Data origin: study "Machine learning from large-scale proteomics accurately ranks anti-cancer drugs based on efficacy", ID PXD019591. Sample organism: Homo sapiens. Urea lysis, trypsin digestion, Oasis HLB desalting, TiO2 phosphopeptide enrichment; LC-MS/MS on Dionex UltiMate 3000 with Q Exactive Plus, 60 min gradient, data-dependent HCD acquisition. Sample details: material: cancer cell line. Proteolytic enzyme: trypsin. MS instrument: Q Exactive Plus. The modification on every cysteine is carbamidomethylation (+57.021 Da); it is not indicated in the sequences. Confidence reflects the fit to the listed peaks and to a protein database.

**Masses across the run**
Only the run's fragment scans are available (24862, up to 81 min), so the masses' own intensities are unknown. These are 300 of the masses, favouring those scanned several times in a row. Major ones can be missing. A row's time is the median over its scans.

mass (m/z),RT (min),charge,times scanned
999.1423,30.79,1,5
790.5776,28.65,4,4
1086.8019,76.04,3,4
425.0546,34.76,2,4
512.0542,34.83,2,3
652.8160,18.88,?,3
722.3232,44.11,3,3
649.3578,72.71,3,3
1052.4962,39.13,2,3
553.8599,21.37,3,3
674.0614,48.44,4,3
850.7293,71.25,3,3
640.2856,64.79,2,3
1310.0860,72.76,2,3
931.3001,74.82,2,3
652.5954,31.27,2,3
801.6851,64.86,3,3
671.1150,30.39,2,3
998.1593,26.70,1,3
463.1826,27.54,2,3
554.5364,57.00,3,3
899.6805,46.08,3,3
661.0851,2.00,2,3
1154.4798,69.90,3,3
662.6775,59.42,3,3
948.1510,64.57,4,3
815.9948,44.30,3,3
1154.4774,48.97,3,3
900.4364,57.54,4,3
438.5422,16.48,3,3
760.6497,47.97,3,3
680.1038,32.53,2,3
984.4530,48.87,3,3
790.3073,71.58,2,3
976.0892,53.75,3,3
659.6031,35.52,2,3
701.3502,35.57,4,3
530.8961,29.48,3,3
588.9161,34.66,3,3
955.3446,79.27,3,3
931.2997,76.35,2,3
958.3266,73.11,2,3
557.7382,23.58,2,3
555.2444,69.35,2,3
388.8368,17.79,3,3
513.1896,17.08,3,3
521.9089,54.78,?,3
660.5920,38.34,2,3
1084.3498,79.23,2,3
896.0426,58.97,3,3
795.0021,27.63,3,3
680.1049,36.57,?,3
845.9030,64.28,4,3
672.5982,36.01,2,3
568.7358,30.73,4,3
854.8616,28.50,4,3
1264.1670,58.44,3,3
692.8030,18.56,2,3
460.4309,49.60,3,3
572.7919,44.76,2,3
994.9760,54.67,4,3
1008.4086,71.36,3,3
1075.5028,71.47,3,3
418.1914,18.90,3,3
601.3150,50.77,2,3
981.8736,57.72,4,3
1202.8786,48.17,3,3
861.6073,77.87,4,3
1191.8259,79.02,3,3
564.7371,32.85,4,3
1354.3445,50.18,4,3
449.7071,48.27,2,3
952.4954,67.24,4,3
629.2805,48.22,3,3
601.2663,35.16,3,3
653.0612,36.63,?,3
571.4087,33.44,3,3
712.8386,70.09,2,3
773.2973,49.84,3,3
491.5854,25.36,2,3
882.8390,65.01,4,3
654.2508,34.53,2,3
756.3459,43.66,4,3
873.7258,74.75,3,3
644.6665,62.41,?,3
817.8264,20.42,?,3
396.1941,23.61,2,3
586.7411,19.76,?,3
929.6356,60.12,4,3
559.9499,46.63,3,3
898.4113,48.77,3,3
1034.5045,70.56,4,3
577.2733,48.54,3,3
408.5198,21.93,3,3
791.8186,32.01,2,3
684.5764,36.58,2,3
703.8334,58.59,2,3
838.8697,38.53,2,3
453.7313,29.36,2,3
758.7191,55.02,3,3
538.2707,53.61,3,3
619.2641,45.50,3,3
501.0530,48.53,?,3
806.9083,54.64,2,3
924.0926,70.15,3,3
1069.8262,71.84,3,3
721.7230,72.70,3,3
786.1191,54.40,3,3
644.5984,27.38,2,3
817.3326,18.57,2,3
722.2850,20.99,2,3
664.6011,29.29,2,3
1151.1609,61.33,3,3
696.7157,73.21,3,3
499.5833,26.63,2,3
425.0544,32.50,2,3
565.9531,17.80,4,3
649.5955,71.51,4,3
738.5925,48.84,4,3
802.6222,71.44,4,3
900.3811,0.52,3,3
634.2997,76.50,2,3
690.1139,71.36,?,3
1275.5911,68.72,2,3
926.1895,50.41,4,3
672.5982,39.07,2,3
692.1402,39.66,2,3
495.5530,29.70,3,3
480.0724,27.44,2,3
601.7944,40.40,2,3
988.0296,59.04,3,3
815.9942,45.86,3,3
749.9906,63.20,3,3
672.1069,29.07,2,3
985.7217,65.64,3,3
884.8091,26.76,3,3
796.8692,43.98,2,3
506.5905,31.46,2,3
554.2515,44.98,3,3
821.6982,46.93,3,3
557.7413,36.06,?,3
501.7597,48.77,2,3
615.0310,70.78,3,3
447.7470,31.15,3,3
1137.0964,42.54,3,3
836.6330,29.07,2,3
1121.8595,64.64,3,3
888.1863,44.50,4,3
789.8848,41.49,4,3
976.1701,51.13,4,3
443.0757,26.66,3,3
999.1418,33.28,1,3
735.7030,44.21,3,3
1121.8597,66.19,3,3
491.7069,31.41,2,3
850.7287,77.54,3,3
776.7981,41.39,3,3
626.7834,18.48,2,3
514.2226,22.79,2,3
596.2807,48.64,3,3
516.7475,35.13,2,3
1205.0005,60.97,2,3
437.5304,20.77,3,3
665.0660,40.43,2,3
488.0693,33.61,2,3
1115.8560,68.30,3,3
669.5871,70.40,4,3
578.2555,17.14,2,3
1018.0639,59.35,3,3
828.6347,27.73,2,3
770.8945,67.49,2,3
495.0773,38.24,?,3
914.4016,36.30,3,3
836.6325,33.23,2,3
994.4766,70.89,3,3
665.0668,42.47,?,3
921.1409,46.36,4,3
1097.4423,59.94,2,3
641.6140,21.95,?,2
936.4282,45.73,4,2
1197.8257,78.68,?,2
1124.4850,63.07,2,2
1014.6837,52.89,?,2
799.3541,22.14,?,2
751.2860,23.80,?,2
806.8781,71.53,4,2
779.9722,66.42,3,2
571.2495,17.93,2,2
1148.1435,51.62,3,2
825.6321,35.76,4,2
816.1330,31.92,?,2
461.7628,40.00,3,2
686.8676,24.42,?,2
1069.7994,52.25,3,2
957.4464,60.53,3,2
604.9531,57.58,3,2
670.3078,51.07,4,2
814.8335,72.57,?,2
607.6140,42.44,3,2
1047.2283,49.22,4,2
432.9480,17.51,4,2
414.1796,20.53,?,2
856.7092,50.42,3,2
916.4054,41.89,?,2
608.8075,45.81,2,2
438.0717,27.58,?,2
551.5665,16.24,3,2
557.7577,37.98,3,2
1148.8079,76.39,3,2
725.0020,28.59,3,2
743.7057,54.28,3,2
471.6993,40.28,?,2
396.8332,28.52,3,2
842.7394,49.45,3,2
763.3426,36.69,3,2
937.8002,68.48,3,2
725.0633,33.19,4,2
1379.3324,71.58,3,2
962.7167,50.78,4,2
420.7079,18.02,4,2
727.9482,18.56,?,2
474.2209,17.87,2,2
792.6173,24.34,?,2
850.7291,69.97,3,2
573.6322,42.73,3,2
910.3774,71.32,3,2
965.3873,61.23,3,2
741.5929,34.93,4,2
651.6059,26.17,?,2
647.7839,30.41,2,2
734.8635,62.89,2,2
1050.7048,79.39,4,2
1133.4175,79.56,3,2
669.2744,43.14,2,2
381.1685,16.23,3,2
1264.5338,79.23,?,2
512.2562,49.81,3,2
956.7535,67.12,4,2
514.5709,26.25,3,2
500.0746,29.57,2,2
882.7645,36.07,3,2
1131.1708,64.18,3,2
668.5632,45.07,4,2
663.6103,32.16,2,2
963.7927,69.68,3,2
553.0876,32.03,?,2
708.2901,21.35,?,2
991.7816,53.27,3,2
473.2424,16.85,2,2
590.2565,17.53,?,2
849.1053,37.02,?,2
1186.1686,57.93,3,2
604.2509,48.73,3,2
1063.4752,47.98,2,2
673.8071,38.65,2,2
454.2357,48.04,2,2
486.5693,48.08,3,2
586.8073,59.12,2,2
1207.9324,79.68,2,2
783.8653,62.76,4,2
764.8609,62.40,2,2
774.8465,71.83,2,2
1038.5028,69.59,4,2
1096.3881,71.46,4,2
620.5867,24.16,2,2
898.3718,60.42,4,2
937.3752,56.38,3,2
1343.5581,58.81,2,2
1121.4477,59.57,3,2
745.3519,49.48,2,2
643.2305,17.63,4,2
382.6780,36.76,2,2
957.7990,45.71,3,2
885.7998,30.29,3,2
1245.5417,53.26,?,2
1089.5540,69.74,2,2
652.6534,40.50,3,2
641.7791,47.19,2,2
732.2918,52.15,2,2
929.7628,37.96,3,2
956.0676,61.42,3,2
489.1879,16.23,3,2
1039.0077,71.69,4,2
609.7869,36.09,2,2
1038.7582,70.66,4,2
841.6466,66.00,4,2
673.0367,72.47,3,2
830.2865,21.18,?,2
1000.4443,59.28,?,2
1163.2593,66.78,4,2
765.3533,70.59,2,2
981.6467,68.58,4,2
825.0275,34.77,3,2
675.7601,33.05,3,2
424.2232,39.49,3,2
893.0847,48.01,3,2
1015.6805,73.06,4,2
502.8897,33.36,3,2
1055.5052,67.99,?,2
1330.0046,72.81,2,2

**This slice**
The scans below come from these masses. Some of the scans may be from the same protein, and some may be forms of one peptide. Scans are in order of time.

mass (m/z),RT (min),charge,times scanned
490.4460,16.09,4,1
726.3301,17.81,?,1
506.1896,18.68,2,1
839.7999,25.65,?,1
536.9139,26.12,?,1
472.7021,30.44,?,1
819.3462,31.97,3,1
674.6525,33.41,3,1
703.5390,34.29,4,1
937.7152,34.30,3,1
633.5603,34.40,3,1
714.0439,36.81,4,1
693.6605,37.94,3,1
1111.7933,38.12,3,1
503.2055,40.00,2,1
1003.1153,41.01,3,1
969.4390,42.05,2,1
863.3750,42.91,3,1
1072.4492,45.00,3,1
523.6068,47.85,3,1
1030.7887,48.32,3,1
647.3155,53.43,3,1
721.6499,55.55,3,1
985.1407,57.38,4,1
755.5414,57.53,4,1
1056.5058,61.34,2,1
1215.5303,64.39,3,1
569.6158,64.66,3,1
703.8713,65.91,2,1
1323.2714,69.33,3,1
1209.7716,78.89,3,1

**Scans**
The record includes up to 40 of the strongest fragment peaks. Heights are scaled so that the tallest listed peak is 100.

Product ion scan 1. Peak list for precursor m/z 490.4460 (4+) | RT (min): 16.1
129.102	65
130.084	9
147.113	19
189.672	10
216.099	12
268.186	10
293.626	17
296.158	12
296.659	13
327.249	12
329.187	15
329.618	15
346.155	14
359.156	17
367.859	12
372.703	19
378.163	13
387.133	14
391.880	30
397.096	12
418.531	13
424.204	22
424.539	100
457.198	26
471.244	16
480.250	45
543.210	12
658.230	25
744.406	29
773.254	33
Ion assignments:
* 129.102 = y1-H2O
* 130.084 = y1-NH3
* 147.113 = y1
* 216.099 = internal-SQ
* 329.187 = y6++
* 329.618 = b6-H3PO4++
* 359.156 = b3
* 372.703 = y7++
* 387.133 = b7-H3PO4++
* 471.244 = y9-H2O++
* 480.250 = y9++
* 658.230 = b6-H3PO4
* 744.406 = y7
* 773.254 = b7-H3PO4
Best match: KDDDS(+79.97)DDESQSSHTGKK
Estimated confidence: 0.98
Source protein: E3 UFM1-protein ligase 1 (UFL1, O94874)

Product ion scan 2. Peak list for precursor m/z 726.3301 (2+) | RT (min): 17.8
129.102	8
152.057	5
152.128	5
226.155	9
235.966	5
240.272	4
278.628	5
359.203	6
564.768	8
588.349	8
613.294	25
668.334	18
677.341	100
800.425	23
Ion assignments:
* 226.155 = b2
* 359.203 = y3
* 564.768 = y11-H3PO4++
* 588.349 = y5
* 613.294 = y12-H3PO4++
* 677.341 = precursor-H3PO4++
* 800.425 = y7
Best match: KPSDGS(+79.97)PDTKPSR
Estimated confidence: 0.60
Runners-up: KPS(+79.97)DGSPDTKPSR (prob. 0.30)
Source protein: Proline-rich protein PRCC (PRCC, Q92733)

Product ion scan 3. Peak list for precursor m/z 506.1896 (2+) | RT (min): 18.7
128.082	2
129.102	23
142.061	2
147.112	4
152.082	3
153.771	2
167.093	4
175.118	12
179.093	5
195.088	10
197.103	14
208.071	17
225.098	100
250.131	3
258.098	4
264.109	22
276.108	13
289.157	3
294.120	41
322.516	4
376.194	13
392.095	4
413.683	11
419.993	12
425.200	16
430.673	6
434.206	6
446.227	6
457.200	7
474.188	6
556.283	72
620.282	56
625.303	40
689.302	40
Ion assignments:
* 175.118 = y1
* 197.103 = a2
* 225.098 = b2
* 289.157 = y2
* 294.120 = b3-H3PO4
* 376.194 = y3
* 392.095 = b3
* 413.683 = y7-H3PO4++
* 457.200 = precursor-H3PO4++
* 474.188 = precursor-CH4SO++
* 556.283 = y5-CH4SO
* 620.282 = y5
* 689.302 = y6-H3PO4
Best match: SHS(+79.97)PM(+15.99)SNR
Estimated confidence: 0.99
Source protein: Transformer-2 protein homolog alpha (TRA2A, Q13595)

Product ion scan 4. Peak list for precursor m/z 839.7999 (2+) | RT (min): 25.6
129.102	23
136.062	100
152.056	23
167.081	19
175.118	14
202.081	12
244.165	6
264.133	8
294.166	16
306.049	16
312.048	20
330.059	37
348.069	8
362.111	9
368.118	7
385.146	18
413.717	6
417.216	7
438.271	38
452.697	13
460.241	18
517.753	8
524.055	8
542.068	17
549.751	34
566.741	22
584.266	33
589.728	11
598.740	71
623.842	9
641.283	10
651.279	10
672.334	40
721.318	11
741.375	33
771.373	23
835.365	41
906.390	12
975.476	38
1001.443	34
Ion assignments:
* 175.118 = y1
* 202.081 = b2
* 362.111 = internal-S(+79.97)PP
* 385.146 = b4-H3PO4
* 417.216 = y3
* 452.697 = y8-H3PO4++
* 549.751 = y10-H3PO4++
* 566.741 = y10-CH4SO++
* 589.728 = y10-H2O++
* 598.740 = y10++
* 651.279 = y5
* 771.373 = y7-CH4SO
* 835.365 = y7
* 1001.443 = y9-H3PO4
Best match: NSNS(+79.97)PPS(+79.97)PSSM(+15.99)NQR
Estimated confidence: 0.98
Source protein: Interferon regulatory factor 2-binding protein 2 (IRF2BP2, Q7Z5L9)

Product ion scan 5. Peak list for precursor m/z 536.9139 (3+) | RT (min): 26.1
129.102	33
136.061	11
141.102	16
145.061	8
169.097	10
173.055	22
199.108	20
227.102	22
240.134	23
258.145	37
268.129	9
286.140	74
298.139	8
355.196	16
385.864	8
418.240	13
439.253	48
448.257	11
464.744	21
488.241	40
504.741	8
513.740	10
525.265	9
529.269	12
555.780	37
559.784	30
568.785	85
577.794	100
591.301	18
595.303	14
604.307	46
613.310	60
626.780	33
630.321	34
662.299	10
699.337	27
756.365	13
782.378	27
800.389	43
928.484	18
Ion assignments:
* 129.102 = y1-H2O
* 141.102 = internal-AP-CO
* 145.061 = a2
* 169.097 = internal-AP
* 173.055 = b2
* 199.108 = internal-PE-CO
* 227.102 = internal-PE
* 258.145 = a3
* 268.129 = b3-H2O
* 286.140 = b3
* 298.139 = internal-APE
* 355.196 = internal-PEK
* 418.240 = y3
* 464.744 = y8-H3PO4++
* 529.269 = y9-H3PO4++
* 577.794 = y10-H3PO4++
* 613.310 = y11-H3PO4++
* 626.780 = y10++
* 630.321 = y5
* 662.299 = y11++
* 699.337 = y6-H3PO4
* 800.389 = y7-H3PO4
* 928.484 = y8-H3PO4
Best match: DGLAPEKTS(+79.97)PDRDK
Estimated confidence: 0.95
Source protein: Arginine/serine-rich coiled-coil protein 2 (RSRC2, Q7L4I2)

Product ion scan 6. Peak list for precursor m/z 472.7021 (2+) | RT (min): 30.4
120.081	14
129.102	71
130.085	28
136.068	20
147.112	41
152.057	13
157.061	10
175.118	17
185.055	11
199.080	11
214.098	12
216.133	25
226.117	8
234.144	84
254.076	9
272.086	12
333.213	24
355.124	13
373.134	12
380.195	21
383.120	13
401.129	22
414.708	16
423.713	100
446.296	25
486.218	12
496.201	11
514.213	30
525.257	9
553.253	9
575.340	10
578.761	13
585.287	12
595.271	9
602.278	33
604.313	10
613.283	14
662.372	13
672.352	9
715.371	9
Ion assignments:
* 129.102 = y1-H2O
* 130.085 = y1-NH3
* 147.112 = y1
* 185.055 = b2-H3PO4
* 216.133 = y2-H2O
* 234.144 = y2
* 272.086 = b3-H3PO4
* 333.213 = y3
* 380.195 = y7-H2O++
* 401.129 = b4-H3PO4
* 423.713 = precursor-H3PO4++
* 446.296 = y4
* 514.213 = b5-H3PO4
* 575.340 = y5
* 613.283 = b6-H3PO4
* 662.372 = y6
Best match: S(+79.97)DSELVSK
Estimated confidence: 0.98
Source protein: Phosphatidate phosphatase LPIN1 (LPIN1, Q14693)

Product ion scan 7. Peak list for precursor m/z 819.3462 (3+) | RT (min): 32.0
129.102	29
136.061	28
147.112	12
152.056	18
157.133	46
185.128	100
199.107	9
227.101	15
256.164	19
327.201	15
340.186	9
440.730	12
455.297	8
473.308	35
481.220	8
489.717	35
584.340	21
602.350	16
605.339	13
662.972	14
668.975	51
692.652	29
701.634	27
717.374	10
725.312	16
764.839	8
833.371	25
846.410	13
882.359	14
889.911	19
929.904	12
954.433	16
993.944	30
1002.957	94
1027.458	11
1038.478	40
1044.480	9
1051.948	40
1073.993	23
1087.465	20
Ion assignments:
* 129.102 = y1-H2O
* 147.112 = y1
* 157.133 = a2
* 185.128 = b2
* 256.164 = b3
* 327.201 = internal-PTK
* 340.186 = internal-PEL
* 455.297 = y4-H2O
* 473.308 = y4
* 584.340 = y5-H2O
* 602.350 = y5
* 605.339 = internal-PELHK
* 717.374 = y6
* 846.410 = y7
* 882.359 = y15-H3PO4++
* 1044.480 = y9-H3PO4
* 1051.948 = y18-H3PO4++
* 1087.465 = y19-H3PO4++
Best match: IAAPELHKGDS(+79.97)DS(+79.97)EEDEPTKK
Estimated confidence: 0.90
Source protein: Proline-rich protein PRCC (PRCC, Q92733)

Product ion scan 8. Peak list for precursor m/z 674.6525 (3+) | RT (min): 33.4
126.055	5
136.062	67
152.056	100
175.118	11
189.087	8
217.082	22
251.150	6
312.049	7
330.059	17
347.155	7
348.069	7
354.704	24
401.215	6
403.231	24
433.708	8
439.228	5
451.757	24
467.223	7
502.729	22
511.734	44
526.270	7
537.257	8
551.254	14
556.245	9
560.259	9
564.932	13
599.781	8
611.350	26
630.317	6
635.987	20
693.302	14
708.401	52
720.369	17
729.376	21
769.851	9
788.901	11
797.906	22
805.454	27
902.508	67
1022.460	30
Ion assignments:
* 175.118 = y1
* 189.087 = a2
* 217.082 = b2
* 251.150 = internal-LH
* 354.704 = y6++
* 401.215 = y3
* 403.231 = y7++
* 433.708 = b7++
* 439.228 = a4
* 451.757 = y8++
* 467.223 = b4
* 511.734 = b9-H3PO4++
* 560.259 = b10-H3PO4++
* 564.932 = y14+++
* 611.350 = y5
* 708.401 = y6
* 729.376 = y13-H3PO4++
* 769.851 = y13-NH3++
* 797.906 = y14-H3PO4++
* 805.454 = y7
* 902.508 = y8
* 1022.460 = b9-H3PO4
Best match: SELHQDRSS(+79.97)PPPPLPER
Estimated confidence: 0.70
Runners-up: SELHQDRS(+79.97)SPPPPLPER (prob. 0.25)
Source protein: Tyrosine-protein phosphatase non-receptor type 22 (PTPN22, Q9Y2R2)

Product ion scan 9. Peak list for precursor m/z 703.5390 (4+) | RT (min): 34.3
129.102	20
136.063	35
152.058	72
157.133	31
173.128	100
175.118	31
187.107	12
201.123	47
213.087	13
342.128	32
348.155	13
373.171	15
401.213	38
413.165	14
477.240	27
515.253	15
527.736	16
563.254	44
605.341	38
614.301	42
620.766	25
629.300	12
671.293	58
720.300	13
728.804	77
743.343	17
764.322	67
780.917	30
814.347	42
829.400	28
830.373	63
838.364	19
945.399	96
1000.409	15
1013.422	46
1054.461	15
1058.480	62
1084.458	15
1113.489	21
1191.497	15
Ion assignments:
* 173.128 = a2
* 175.118 = y1
* 201.123 = b2
* 477.240 = y4
* 527.736 = y9++
* 563.254 = y10++
* 614.301 = y5
* 620.766 = y11++
* 671.293 = y12++
* 728.804 = y13++
* 764.322 = y14++
* 1054.461 = y9
Best match: SLLDNTES(+79.97)DQTADTDASESHHSTNR
Estimated confidence: 0.55
Runners-up: SLLDNT(+79.97)ESDQTADTDASESHHSTNR (prob. 0.30)
Source protein: RNA-binding protein FXR1 (FXR1, P51114)

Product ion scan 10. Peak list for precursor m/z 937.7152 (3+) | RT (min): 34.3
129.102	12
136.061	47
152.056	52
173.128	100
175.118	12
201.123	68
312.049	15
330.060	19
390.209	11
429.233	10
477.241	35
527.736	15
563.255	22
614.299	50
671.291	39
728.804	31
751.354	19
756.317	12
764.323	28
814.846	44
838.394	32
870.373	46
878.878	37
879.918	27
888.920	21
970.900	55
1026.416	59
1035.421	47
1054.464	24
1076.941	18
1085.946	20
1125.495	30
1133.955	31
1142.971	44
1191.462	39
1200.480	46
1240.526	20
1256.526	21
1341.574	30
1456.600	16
Ion assignments:
* 173.128 = a2
* 175.118 = y1
* 201.123 = b2
* 390.209 = y3
* 429.233 = b4
* 477.241 = y4
* 527.736 = y9++
* 563.255 = y10++
* 614.299 = y5
* 671.291 = y12++
* 728.804 = y13++
* 751.354 = y6
* 764.323 = y14++
* 814.846 = y15++
* 838.394 = y7
* 878.878 = y16++
* 970.900 = y18-H3PO4++
* 1035.421 = y19-H3PO4++
* 1054.464 = y9
* 1085.946 = y20-H3PO4++
* 1125.495 = y10
* 1142.971 = y21-H3PO4++
* 1200.480 = y22-H3PO4++
* 1240.526 = y11
* 1341.574 = y12
* 1456.600 = y13
Best match: SLLDNTES(+79.97)DQTADTDASESHHSTNR
Estimated confidence: 0.99
Source protein: RNA-binding protein FXR1 (FXR1, P51114)

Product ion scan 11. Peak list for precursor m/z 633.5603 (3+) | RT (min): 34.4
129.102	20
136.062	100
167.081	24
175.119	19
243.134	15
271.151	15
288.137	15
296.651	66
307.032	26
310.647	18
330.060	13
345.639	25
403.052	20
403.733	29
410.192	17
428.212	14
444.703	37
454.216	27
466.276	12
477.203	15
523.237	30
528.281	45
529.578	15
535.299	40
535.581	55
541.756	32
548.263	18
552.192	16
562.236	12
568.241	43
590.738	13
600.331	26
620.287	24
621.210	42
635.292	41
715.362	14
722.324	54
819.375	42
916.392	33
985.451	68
Ion assignments:
* 175.119 = y1
* 271.151 = b2
* 410.192 = y7++
* 444.703 = y8-H3PO4++
* 454.216 = b4-H3PO4
* 541.756 = y10-H3PO4++
* 548.263 = y4
* 552.192 = b4
* 590.738 = y10++
* 621.210 = b5-H3PO4
* 635.292 = y5
* 722.324 = y6
* 819.375 = y7
* 985.451 = y9-H3PO4
Best match: RNS(+79.97)NS(+79.97)PPS(+79.97)PSSMNQR
Estimated confidence: 0.95
Source protein: Interferon regulatory factor 2-binding protein 2 (IRF2BP2, Q7Z5L9)

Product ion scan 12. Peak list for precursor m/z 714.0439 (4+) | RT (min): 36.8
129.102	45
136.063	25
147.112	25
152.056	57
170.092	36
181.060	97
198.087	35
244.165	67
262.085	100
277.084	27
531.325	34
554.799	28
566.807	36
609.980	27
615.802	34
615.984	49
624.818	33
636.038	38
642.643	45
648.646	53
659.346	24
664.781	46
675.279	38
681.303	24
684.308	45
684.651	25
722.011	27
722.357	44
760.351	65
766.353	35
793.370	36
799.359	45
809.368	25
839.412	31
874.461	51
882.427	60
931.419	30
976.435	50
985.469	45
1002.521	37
Ion assignments:
* 129.102 = y1-H2O
* 147.112 = y1
* 198.087 = b2-CH4SO
* 262.085 = b2
* 531.325 = y4
Best match: NM(+15.99)VDLVNTHHLHS(+79.97)S(+79.97)SDDEDDRLK
Estimated confidence: 0.15
Runners-up: NM(+15.99)VDLVNTHHLHS(+79.97)SS(+79.97)DDEDDRLK (prob. 0.15); NM(+15.99)VDLVNTHHLHSS(+79.97)S(+79.97)DDEDDRLK (prob. 0.10); NM(+15.99)VDLVNT(+79.97)HHLHS(+79.97)SSDDEDDRLK (prob. 0.10)
Source protein: Serine/threonine-protein phosphatase 6 regulatory subunit 1 (PPP6R1, Q9UPN7), if the peptide is right

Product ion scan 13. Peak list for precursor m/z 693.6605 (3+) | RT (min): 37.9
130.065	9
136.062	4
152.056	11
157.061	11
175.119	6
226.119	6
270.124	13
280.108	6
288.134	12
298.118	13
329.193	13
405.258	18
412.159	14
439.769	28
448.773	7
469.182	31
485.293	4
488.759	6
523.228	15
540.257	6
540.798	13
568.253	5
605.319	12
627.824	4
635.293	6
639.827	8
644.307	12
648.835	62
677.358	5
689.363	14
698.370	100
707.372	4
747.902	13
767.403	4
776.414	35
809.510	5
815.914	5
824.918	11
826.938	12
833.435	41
Ion assignments:
* 175.119 = y1
* 288.134 = a2
* 298.118 = b2-H2O
* 329.193 = y3
* 405.258 = y7++
* 412.159 = b3-H2O
* 439.769 = y8-H3PO4++
* 469.182 = b4-H2O
* 485.293 = y4
* 488.759 = y8++
* 540.798 = y10-H3PO4++
* 568.253 = b5-H2O
* 605.319 = y11-H3PO4++
* 648.835 = y12-H3PO4++
* 698.370 = y13-H3PO4++
* 747.902 = y14-H3PO4++
* 776.414 = y15-H3PO4++
* 809.510 = y7
* 833.435 = y16-H3PO4++
Best match: EWNGVVSESDS(+79.97)PVKRPGR
Estimated confidence: 0.98
Source protein: DNA ligase 1 (LIG1, P18858)

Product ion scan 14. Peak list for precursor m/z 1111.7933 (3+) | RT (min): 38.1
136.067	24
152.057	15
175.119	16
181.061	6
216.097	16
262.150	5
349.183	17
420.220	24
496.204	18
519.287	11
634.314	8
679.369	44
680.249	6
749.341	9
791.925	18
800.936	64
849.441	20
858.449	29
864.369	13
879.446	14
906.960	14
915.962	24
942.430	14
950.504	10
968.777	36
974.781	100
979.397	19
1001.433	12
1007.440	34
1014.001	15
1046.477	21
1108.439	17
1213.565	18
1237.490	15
Ion assignments:
* 175.119 = y1
* 216.097 = b2
* 496.204 = internal-PPGED
* 679.369 = y12++
* 791.925 = y14-H2O++
* 800.936 = y14++
* 849.441 = y15-H2O++
* 858.449 = y15++
* 906.960 = y16-H2O++
* 915.962 = y16++
* 950.504 = y8
* 1014.001 = y18-H2O++
Best match: SQPPGEDS(+79.97)DT(+79.97)DVDDDSRPPGRPAEVHLER
Estimated confidence: 0.40
Runners-up: SQPPGEDS(+79.97)DTDVDDDS(+79.97)RPPGRPAEVHLER (prob. 0.20); S(+79.97)QPPGEDS(+79.97)DTDVDDDSRPPGRPAEVHLER (prob. 0.10); SQPPGEDSDT(+79.97)DVDDDS(+79.97)RPPGRPAEVHLER (prob. 0.10)
Source protein: Mediator of DNA damage checkpoint protein 1 (MDC1, Q14676), if the peptide is right

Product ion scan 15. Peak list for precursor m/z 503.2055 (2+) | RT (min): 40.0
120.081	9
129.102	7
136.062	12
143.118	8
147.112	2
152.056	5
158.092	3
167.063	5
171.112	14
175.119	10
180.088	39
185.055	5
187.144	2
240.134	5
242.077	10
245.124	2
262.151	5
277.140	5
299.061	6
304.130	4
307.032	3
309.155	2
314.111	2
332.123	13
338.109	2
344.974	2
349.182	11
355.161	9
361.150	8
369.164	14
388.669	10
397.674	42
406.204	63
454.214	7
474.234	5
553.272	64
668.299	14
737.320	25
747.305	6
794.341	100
Ion assignments:
* 120.081 = immonium F
* 143.118 = a2
* 158.092 = y1-NH3
* 171.112 = b2
* 175.119 = y1
* 240.134 = b3-H3PO4
* 245.124 = y2-NH3
* 262.151 = y2
* 277.140 = y5++
* 338.109 = b3
* 349.182 = y3
* 355.161 = b4-H3PO4
* 369.164 = y7-H3PO4++
* 397.674 = y8-H3PO4++
* 406.204 = y4
* 454.214 = precursor-H3PO4++
* 553.272 = y5
* 668.299 = y6
* 737.320 = y7-H3PO4
* 794.341 = y8-H3PO4
Best match: LGS(+79.97)DFGSSR
Estimated confidence: 0.99
Source protein: Interferon regulatory factor 2-binding protein 2 (IRF2BP2, Q7Z5L9)

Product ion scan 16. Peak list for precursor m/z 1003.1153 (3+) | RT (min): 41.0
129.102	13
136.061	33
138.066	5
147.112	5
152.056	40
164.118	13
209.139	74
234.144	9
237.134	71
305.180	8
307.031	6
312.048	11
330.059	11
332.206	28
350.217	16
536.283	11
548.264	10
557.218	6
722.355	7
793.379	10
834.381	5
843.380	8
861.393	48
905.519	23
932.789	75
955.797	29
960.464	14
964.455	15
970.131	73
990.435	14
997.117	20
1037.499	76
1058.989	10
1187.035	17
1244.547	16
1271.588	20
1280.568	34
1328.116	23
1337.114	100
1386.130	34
Ion assignments:
* 129.102 = y1-H2O
* 147.112 = y1
* 209.139 = a2
* 234.144 = y2
* 237.134 = b2
* 305.180 = y3
* 332.206 = b3-H2O
* 350.217 = b3
* 536.283 = b5
* 548.264 = y5
* 557.218 = internal-PSENE
* 793.379 = b7
* 843.380 = y8-H2O
* 861.393 = y8
* 960.464 = b17-H3PO4++
* 990.435 = y9
* 997.117 = precursor-H2O+++
* 1058.989 = y19-H3PO4++
* 1280.568 = y23-H3PO4++
* 1337.114 = y24-H3PO4++
Best match: HVIADQEVMETNRVES(+79.97)VEPSENEASK
Estimated confidence: 0.65
Runners-up: HVIADQEVMET(+79.97)NRVESVEPSENEASK (prob. 0.20)
Source protein: Pinin (PNN, Q9H307)

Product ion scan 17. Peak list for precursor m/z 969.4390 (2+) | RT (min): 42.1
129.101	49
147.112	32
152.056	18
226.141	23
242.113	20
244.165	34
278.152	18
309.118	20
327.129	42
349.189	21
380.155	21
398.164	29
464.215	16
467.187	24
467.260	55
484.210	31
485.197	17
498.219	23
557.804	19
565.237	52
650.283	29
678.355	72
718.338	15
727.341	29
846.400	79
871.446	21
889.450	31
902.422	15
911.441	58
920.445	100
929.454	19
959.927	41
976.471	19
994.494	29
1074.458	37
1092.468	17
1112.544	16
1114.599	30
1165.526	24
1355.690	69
Ion assignments:
* 129.101 = y1-H2O
* 147.112 = y1
* 278.152 = y2
* 349.189 = y3
* 398.164 = b3-NH3
* 464.215 = y4
* 484.210 = b4-H2O
* 485.197 = b4-NH3
* 498.219 = internal-PVGED
* 650.283 = y6
* 727.341 = b6
* 846.400 = y8
* 920.445 = precursor-H3PO4++
* 994.494 = b9-H3PO4
* 1074.458 = b9-H2O
* 1092.468 = b9
Best match: EERSPQT(+79.97)LAPVGEDAMK
Estimated confidence: 0.70
Runners-up: EERS(+79.97)PQTLAPVGEDAMK (prob. 0.15)
Source protein: Symplekin (SYMPK, Q92797)

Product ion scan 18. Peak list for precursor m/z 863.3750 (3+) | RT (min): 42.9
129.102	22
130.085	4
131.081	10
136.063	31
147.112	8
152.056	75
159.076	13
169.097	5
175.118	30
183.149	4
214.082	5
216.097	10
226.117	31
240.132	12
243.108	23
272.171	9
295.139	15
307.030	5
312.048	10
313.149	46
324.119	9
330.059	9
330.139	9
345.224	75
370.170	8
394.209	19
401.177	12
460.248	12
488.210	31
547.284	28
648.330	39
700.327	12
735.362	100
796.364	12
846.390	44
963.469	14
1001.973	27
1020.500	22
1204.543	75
Ion assignments:
* 131.081 = a2
* 159.076 = b2
* 175.118 = y1
* 216.097 = internal-QS
* 226.117 = internal-PQ
* 243.108 = internal-NQ
* 295.139 = internal-QSP-H2O
* 313.149 = internal-QSP
* 330.139 = internal-NQS
* 345.224 = y3
* 401.177 = b4
* 460.248 = y4
* 488.210 = b5
* 547.284 = y5
* 648.330 = y6
* 735.362 = y7
* 796.364 = y17-H3PO4++
* 846.390 = y8-H2O
* 963.469 = y9
* 1001.973 = y21-H3PO4++
* 1020.500 = y10
* 1204.543 = y12-H3PO4
Best match: SANQSPQSVGSSGVDS(+79.97)GVESTSDGLR
Estimated confidence: 0.95
Source protein: Phosphatidate phosphatase LPIN1 (LPIN1, Q14693)

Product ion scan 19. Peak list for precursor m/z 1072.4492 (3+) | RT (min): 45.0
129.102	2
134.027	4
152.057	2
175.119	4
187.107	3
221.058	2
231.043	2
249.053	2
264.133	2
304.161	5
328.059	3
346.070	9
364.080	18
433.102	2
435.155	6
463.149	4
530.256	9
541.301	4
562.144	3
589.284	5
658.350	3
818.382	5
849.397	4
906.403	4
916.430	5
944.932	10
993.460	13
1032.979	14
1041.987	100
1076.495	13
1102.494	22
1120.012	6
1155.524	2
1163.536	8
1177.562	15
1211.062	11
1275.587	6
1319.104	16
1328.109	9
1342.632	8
Ion assignments:
* 175.119 = y1
* 187.107 = internal-VS
* 304.161 = y2
* 530.256 = y4
* 589.284 = y9++
* 658.350 = y5
* 818.382 = y6
* 916.430 = y14++
* 944.932 = y15++
* 993.460 = y16++
* 1032.979 = y17-H2O++
* 1041.987 = y17++
* 1076.495 = y18-H3PO4++
* 1120.012 = y19-H3PO4++
* 1163.536 = y20-H3PO4++
* 1177.562 = y9
* 1328.109 = y23-H3PO4++
Best match: CSDVSELSSS(+79.97)PPGPYHQEPYVCKPEER as its M+1 isotope
Estimated confidence: 0.90
Source protein: 5'-AMP-activated protein kinase subunit beta-1 (PRKAB1, Q9Y478)

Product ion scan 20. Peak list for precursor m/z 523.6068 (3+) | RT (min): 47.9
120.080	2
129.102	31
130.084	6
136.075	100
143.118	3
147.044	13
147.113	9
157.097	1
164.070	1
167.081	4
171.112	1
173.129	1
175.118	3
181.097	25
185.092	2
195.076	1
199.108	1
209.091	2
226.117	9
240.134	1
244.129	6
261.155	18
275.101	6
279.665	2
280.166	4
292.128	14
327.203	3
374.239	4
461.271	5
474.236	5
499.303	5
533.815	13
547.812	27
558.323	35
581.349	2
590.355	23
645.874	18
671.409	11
Ion assignments:
* 129.102 = y1-H2O
* 130.084 = y1-NH3
* 136.075 = immonium Y
* 147.113 = y1
* 157.097 = internal-PS-CO
* 167.081 = internal-PS-H2O
* 171.112 = internal-PT-CO
* 181.097 = internal-PT-H2O
* 185.092 = internal-PS
* 199.108 = internal-PT
* 244.129 = y2-NH3
* 261.155 = y2
* 275.101 = b2-NH3
* 279.665 = y5++
* 292.128 = b2
* 327.203 = y6-H2O++
* 374.239 = y3
* 461.271 = y4
* 474.236 = b4-H3PO4
* 499.303 = y9++
* 533.815 = y10-H3PO4++
* 558.323 = y5
* 590.355 = y11-H3PO4++
* 671.409 = y6
Best match: YQLS(+79.97)PTKLPSINK
Estimated confidence: 0.99
Source protein: Nibrin (NBN, O60934)

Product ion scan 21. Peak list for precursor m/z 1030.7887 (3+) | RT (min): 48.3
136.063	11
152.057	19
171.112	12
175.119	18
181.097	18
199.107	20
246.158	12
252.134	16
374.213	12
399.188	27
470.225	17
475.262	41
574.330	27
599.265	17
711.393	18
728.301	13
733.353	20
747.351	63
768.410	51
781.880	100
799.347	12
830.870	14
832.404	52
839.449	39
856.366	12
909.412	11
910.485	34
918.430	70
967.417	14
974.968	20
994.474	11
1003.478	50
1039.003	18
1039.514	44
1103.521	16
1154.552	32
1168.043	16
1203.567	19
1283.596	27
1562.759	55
Ion assignments:
* 171.112 = internal-GI
* 175.119 = y1
* 181.097 = internal-TP-H2O
* 199.107 = internal-TP
* 246.158 = y2
* 374.213 = y3
* 399.188 = internal-PTAE
* 470.225 = internal-PTAEA
* 475.262 = y4
* 574.330 = y5
* 599.265 = internal-PTAEAE
* 711.393 = y6
* 733.353 = y14-H3PO4++
* 768.410 = y7
* 781.880 = y15-H3PO4++
* 830.870 = y15++
* 832.404 = y16-H3PO4++
* 839.449 = y8
* 910.485 = y9
* 918.430 = y18-H3PO4++
* 967.417 = y18++
* 974.968 = y19-H3PO4++
* 1003.478 = y20-H3PO4++
* 1039.003 = y21-H3PO4++
* 1103.521 = y22-H3PO4++
* 1154.552 = y11
* 1168.043 = y23-H3PO4++
* 1203.567 = y24-H3PO4++
* 1283.596 = y12
* 1562.759 = y15-H3PO4
Best match: STPTAEAEEAGIGDTPS(+79.97)LEDEAAGHVTQAR
Estimated confidence: 0.99
Source protein: a variant or close relative of Microtubule-associated protein tau (MAPT, P10636)

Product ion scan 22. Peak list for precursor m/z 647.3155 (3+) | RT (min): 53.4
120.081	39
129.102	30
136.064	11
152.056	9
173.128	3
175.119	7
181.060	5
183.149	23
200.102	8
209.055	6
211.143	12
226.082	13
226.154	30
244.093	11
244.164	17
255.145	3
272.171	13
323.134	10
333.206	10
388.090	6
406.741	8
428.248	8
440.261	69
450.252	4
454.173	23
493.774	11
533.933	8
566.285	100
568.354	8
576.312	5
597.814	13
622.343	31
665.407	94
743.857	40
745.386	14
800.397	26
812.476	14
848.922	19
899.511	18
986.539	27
Ion assignments:
* 120.081 = immonium F
* 175.119 = y1
* 183.149 = internal-PL-CO
* 211.143 = internal-PL
* 226.082 = b2-H2O
* 226.154 = internal-PK
* 244.093 = b2
* 255.145 = y2-NH3
* 272.171 = y2
* 323.134 = b3-H2O
* 333.206 = y6++
* 388.090 = internal-Y(+79.97)GS
* 406.741 = y7++
* 440.261 = y4
* 454.173 = internal-PLY(+79.97)
* 493.774 = y9++
* 533.933 = y14+++
* 566.285 = y15+++
* 568.354 = y5
* 622.343 = y12++
* 665.407 = y6
* 743.857 = y13++
* 800.397 = y14++
* 812.476 = y7
* 848.922 = y15++
* 899.511 = y8
* 986.539 = y9
Best match: ENPLY(+79.97)GSLSSFPKPAPR
Estimated confidence: 0.99
Source protein: Phosphatidylinositol 3,4,5-trisphosphate 5-phosphatase 1 (INPP5D, Q92835)

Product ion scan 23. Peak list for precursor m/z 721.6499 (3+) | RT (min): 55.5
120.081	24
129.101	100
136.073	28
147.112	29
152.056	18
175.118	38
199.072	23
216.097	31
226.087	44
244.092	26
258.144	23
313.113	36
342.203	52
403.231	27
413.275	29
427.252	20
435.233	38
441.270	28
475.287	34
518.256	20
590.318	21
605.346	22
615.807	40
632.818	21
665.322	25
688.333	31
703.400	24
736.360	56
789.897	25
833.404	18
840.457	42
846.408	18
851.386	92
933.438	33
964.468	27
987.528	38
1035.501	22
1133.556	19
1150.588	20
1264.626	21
Ion assignments:
* 120.081 = immonium F
* 129.101 = y1-H2O
* 136.073 = immonium Y
* 147.112 = y1
* 216.097 = a2
* 244.092 = b2
* 258.144 = y2-NH3
* 313.113 = b3-H3PO4
* 475.287 = y4
* 590.318 = y5
* 632.818 = y10++
* 688.333 = y11-NH3++
* 703.400 = y6
* 789.897 = y13++
* 840.457 = y7
* 987.528 = y8
* 1133.556 = y9-NH3
* 1150.588 = y9
* 1264.626 = y10
Best match: NES(+79.97)SSSVQNYFHLDSLQK
Estimated confidence: 0.85
Runners-up: NESS(+79.97)SSVQNYFHLDSLQK (prob. 0.10)
Source protein: Trafficking kinesin-binding protein 1 (TRAK1, Q9UPV9)

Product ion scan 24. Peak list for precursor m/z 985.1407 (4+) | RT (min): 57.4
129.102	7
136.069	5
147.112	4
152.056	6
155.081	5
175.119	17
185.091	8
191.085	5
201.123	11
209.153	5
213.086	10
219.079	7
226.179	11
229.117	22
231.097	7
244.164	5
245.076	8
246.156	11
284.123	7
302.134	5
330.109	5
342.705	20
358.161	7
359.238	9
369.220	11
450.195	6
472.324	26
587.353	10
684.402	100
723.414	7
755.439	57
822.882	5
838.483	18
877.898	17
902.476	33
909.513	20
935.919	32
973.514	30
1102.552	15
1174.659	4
Ion assignments:
* 175.119 = y1
* 185.091 = internal-PS
* 191.085 = internal-SM-CO
* 201.123 = a2
* 213.086 = internal-PD
* 219.079 = internal-SM
* 229.117 = b2
* 231.097 = internal-TE
* 245.076 = internal-DE
* 246.156 = y2
* 284.123 = internal-APD
* 302.134 = internal-TEA
* 342.705 = y6++
* 358.161 = b3
* 359.238 = y3
* 369.220 = y7-H2O++
* 472.324 = y4
* 587.353 = y5
* 684.402 = y6
* 755.439 = y7
* 902.476 = y8
* 909.513 = y9-CH4SO
* 973.514 = y9
* 1102.552 = y10
Best match: IDEPST(+79.97)PYHSMMGDDEDACSDTEATEAM(+15.99)APDILAR
Estimated confidence: 0.35
Runners-up: IDEPSTPYHS(+79.97)MMGDDEDACSDTEATEAM(+15.99)APDILAR (prob. 0.15); IDEPS(+79.97)TPYHSMMGDDEDACSDTEATEAM(+15.99)APDILAR (prob. 0.15); IDEPSTPYHSMMGDDEDACS(+79.97)DTEATEAM(+15.99)APDILAR (prob. 0.10)
Source protein: Protein phosphatase inhibitor 2 (PPP1R2, P41236), if the peptide is right

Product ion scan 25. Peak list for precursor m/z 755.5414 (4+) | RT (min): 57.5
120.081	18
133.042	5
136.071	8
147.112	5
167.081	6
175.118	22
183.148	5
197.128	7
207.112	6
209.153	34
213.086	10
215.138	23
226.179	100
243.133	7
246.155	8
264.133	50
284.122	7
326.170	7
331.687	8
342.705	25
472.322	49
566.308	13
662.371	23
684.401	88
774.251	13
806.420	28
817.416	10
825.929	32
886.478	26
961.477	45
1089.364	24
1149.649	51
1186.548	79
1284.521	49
Ion assignments:
* 133.042 = immonium C(cam)
* 175.118 = y1
* 246.155 = y2
* 284.122 = internal-APD
* 326.170 = internal-PDI
* 342.705 = y6++
* 472.322 = y4
* 684.401 = y6
* 774.251 = b7
* 886.478 = y8
* 1089.364 = b10
Best match: HSMMGDDEDACS(+79.97)DTEATEAMAPDILAR
Estimated confidence: 0.40
Runners-up: HSMMGDDEDACSDTEAT(+79.97)EAMAPDILAR (prob. 0.35); HSMMGDDEDACSDT(+79.97)EATEAMAPDILAR (prob. 0.15)
Source protein: Protein phosphatase inhibitor 2 (PPP1R2, P41236)

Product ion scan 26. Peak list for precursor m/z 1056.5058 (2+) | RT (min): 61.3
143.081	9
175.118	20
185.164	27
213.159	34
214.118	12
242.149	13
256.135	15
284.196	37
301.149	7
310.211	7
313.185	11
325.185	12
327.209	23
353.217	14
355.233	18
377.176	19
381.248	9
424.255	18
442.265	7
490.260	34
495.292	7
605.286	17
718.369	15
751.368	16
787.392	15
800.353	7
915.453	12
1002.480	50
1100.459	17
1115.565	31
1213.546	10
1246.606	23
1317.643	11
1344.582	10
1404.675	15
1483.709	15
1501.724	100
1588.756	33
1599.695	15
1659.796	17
Ion assignments:
* 143.081 = internal-AA
* 175.118 = y1
* 185.164 = a2
* 213.159 = b2
* 214.118 = internal-AAA
* 242.149 = internal-VAA
* 284.196 = b3
* 301.149 = internal-AAAS
* 313.185 = internal-VAAA
* 355.233 = b4
* 377.176 = y3
* 490.260 = y4
* 495.292 = b6-H2O
* 605.286 = y5
* 718.369 = y6
* 751.368 = y14-H3PO4++
* 787.392 = y7-H3PO4
* 800.353 = y14++
* 915.453 = y8-H3PO4
* 1002.480 = y9-H3PO4
* 1100.459 = y9
* 1115.565 = y10-H3PO4
* 1213.546 = y10
* 1246.606 = y11-H3PO4
* 1317.643 = y12-H3PO4
* 1344.582 = y11
* 1404.675 = y13-H3PO4
* 1501.724 = y14-H3PO4
* 1588.756 = y15-H3PO4
* 1599.695 = y14
* 1659.796 = y16-H3PO4
Best match: LVAAASPSAMLSQS(+79.97)LDLSDR
Estimated confidence: 0.95
Source protein: Unconventional myosin-IXb (MYO9B, Q13459)

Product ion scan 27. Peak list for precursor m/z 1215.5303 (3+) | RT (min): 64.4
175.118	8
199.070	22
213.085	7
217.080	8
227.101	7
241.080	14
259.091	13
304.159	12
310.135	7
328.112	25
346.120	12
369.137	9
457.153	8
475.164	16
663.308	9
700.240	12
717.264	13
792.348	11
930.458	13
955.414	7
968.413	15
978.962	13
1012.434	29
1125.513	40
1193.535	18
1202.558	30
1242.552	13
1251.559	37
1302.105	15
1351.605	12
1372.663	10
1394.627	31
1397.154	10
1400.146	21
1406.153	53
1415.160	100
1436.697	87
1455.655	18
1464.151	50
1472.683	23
Ion assignments:
* 175.118 = y1
* 199.070 = b2-H2O
* 217.080 = b2
* 227.101 = internal-PE
* 241.080 = internal-EE-H2O
* 259.091 = internal-EE
* 304.159 = y2
* 328.112 = b3-H2O
* 346.120 = b3
* 457.153 = b4-H2O
* 475.164 = b4
* 663.308 = y5
* 700.240 = b6-NH3
* 717.264 = b6
* 792.348 = y6
* 930.458 = y16-H3PO4++
* 955.414 = y7
* 1012.434 = y8
* 1125.513 = y9
* 1202.558 = y20-H3PO4++
* 1242.552 = y20-H2O++
* 1251.559 = y20++
* 1351.605 = y22++
* 1436.697 = y12
* 1455.655 = y24-H2O++
* 1472.683 = y25-H3PO4++
Best match: DTEEQNPETVNWEDRPST(+79.97)PTILGYEVMEER
Estimated confidence: 0.70
Runners-up: DTEEQNPETVNWEDRPS(+79.97)TPTILGYEVMEER (prob. 0.25)
Source protein: Sorting nexin-16 (SNX16, P57768)

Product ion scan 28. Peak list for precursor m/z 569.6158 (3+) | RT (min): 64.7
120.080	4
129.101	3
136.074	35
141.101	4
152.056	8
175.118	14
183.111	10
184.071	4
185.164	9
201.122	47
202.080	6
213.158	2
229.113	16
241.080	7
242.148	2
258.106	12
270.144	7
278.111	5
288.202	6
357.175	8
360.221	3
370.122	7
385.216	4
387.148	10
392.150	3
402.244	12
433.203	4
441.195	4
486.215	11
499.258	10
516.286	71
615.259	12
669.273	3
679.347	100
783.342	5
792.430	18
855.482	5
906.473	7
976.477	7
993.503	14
Ion assignments:
* 136.074 = immonium Y
* 175.118 = y1
* 184.071 = internal-SN-H2O
* 201.122 = a2
* 202.080 = internal-SN
* 242.148 = internal-LQ
* 258.106 = internal-QE
* 278.111 = internal-YN
* 288.202 = y2
* 357.175 = b3
* 385.216 = y3-NH3
* 387.148 = internal-QEE
* 402.244 = y3
* 486.215 = b4
* 499.258 = y4-NH3
* 516.286 = y4
* 615.259 = b5
* 679.347 = y5
* 783.342 = b7-H2O
* 792.430 = y6
* 906.473 = y7
* 976.477 = y8-NH3
* 993.503 = y8
Best match: DLQEEVSNLYNNIR
Estimated confidence: 0.99
Source protein: E3 UFM1-protein ligase 1 (UFL1, O94874)

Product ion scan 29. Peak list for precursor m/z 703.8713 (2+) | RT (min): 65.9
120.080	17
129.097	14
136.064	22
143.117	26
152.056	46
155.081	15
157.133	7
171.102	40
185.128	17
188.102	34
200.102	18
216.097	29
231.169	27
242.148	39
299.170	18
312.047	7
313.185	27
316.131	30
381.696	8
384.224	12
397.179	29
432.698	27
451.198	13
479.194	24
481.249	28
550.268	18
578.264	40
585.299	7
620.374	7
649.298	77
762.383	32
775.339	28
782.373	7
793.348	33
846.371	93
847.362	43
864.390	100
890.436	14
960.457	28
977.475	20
Ion assignments: no ion series assigned
Best match: no confident match

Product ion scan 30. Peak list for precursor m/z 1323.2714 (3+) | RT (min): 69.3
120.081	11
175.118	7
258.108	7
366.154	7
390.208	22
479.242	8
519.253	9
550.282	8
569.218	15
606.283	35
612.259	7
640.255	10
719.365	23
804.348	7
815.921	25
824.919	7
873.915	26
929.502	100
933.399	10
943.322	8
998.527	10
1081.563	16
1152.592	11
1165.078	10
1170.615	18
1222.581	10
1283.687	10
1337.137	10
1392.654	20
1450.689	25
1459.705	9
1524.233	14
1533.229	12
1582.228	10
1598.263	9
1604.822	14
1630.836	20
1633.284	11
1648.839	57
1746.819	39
Ion assignments:
* 120.081 = immonium F
* 175.118 = y1
* 258.108 = internal-QE
* 390.208 = y4
* 479.242 = internal-IPMH
* 519.253 = y5
* 550.282 = internal-PMHLA
* 569.218 = b6-NH3
* 606.283 = y6
* 640.255 = b7-NH3
* 719.365 = y7
* 804.348 = b8
* 824.919 = y16-H3PO4++
* 873.915 = y16++
* 929.502 = y9
* 933.399 = b9-H2O
* 998.527 = y10-H3PO4
* 1170.615 = y12-H3PO4
* 1283.687 = y13-H3PO4
* 1648.839 = y16-H3PO4
* 1746.819 = y16
Best match: LGDNGEAFFVQETDNDQEVIPMHLATS(+79.97)PILSEGASR
Estimated confidence: 0.90
Source protein: Phosphatidate phosphatase LPIN1 (LPIN1, Q14693)

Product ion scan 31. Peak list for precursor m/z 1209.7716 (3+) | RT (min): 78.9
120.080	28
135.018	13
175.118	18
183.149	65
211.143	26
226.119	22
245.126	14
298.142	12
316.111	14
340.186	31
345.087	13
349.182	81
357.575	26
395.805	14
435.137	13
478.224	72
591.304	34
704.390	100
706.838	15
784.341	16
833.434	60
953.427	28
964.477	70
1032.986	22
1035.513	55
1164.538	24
Ion assignments:
* 120.080 = immonium F
* 175.118 = y1
* 183.149 = internal-PI-CO
* 211.143 = internal-PI
* 245.126 = y2-NH3
* 316.111 = internal-DEA
* 340.186 = internal-PIE
* 349.182 = y3
* 478.224 = y4
* 591.304 = y5
* 704.390 = y6
* 833.434 = y7
* 953.427 = y17-H3PO4++
* 964.477 = y8
* 1035.513 = y9
* 1164.538 = y10
Best match: DDNMNTS(+79.97)EDEDMFPIEMS(+79.97)SDEAMELLESSR
Estimated confidence: 0.30
Runners-up: DDNMNTS(+79.97)EDEDMFPIEMSS(+79.97)DEAMELLESSR (prob. 0.25); DDNMNT(+79.97)SEDEDMFPIEMS(+79.97)SDEAMELLESSR (prob. 0.15); DDNMNT(+79.97)SEDEDMFPIEMSS(+79.97)DEAMELLESSR (prob. 0.15)
Source protein: Phosphatidate phosphatase LPIN1 (LPIN1, Q14693)

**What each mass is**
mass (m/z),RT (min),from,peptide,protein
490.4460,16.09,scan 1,KDDDS(+79.97)DDESQSSHTGKK,UFL1
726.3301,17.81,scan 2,KPSDGS(+79.97)PDTKPSR (site uncertain),PRCC
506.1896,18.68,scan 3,SHS(+79.97)PM(+15.99)SNR,TRA2A
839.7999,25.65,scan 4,NSNS(+79.97)PPS(+79.97)PSSM(+15.99)NQR,IRF2BP2
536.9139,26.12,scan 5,DGLAPEKTS(+79.97)PDRDK,RSRC2
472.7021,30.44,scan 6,S(+79.97)DSELVSK,LPIN1
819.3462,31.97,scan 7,IAAPELHKGDS(+79.97)DS(+79.97)EEDEPTKK,PRCC
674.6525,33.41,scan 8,SELHQDRSS(+79.97)PPPPLPER (site uncertain),PTPN22
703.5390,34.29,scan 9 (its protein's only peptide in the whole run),SLLDNTES(+79.97)DQTADTDASESHHSTNR (site uncertain),FXR1 (rests on one peptide)
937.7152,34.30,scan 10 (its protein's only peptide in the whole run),SLLDNTES(+79.97)DQTADTDASESHHSTNR,FXR1 (rests on one peptide)
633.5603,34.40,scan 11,RNS(+79.97)NS(+79.97)PPS(+79.97)PSSMNQR,IRF2BP2
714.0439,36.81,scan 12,NM(+15.99)VDLVNTHHLHS(+79.97)S(+79.97)SDDEDDRLK (only a guess),"PPP6R1, if the peptide is right"
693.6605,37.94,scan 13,EWNGVVSESDS(+79.97)PVKRPGR,LIG1
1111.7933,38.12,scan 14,SQPPGEDS(+79.97)DT(+79.97)DVDDDSRPPGRPAEVHLER (only a guess),"MDC1, if the peptide is right"
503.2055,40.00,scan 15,LGS(+79.97)DFGSSR,IRF2BP2
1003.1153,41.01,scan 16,HVIADQEVMETNRVES(+79.97)VEPSENEASK (site uncertain),PNN
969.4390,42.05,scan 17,EERSPQT(+79.97)LAPVGEDAMK (site uncertain),SYMPK
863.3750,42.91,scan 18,SANQSPQSVGSSGVDS(+79.97)GVESTSDGLR,LPIN1
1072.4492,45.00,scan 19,CSDVSELSSS(+79.97)PPGPYHQEPYVCKPEER as its M+1 isotope,PRKAB1
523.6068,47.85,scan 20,YQLS(+79.97)PTKLPSINK,NBN
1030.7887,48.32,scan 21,STPTAEAEEAGIGDTPS(+79.97)LEDEAAGHVTQAR,a variant or close relative of MAPT
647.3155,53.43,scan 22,ENPLY(+79.97)GSLSSFPKPAPR,INPP5D
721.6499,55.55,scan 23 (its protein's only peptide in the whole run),NES(+79.97)SSSVQNYFHLDSLQK (site uncertain),TRAK1 (rests on one peptide)
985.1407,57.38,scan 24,IDEPST(+79.97)PYHSMMGDDEDACSDTEATEAM(+15.99)APDILAR (only a guess),"PPP1R2, if the peptide is right"
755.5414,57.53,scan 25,HSMMGDDEDACS(+79.97)DTEATEAMAPDILAR (site uncertain),PPP1R2
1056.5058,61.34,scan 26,LVAAASPSAMLSQS(+79.97)LDLSDR,MYO9B
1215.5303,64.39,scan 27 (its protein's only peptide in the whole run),DTEEQNPETVNWEDRPST(+79.97)PTILGYEVMEER (site uncertain),SNX16 (rests on one peptide)
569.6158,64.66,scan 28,DLQEEVSNLYNNIR,UFL1
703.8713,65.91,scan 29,unknown,-
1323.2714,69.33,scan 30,LGDNGEAFFVQETDNDQEVIPMHLATS(+79.97)PILSEGASR,LPIN1
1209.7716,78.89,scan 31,DDNMNTS(+79.97)EDEDMFPIEMS(+79.97)SDEAMELLESSR (site uncertain),LPIN1

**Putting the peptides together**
- Scans 1 and 28: 2 peptides of E3 UFM1-protein ligase 1 (UFL1, O94874). These scans cover residues 454-470 and 539-552 of its 794 residues.
- Scans 2 and 7: 2 peptides of Proline-rich protein PRCC (PRCC, Q92733). These scans cover residues 147-167 and 207-219 of its 491 residues.
- Scans 4, 11 and 15: 3 peptides of Interferon regulatory factor 2-binding protein 2 (IRF2BP2, Q7Z5L9). These scans cover residues 129-137 and 453-467 of its 587 residues.
- Scans 6, 18, 30 and 31: 4 peptides of Phosphatidate phosphatase LPIN1 (LPIN1, Q14693). These scans cover residues 80-115, 170-199, 252-259 and 434-459 of its 890 residues.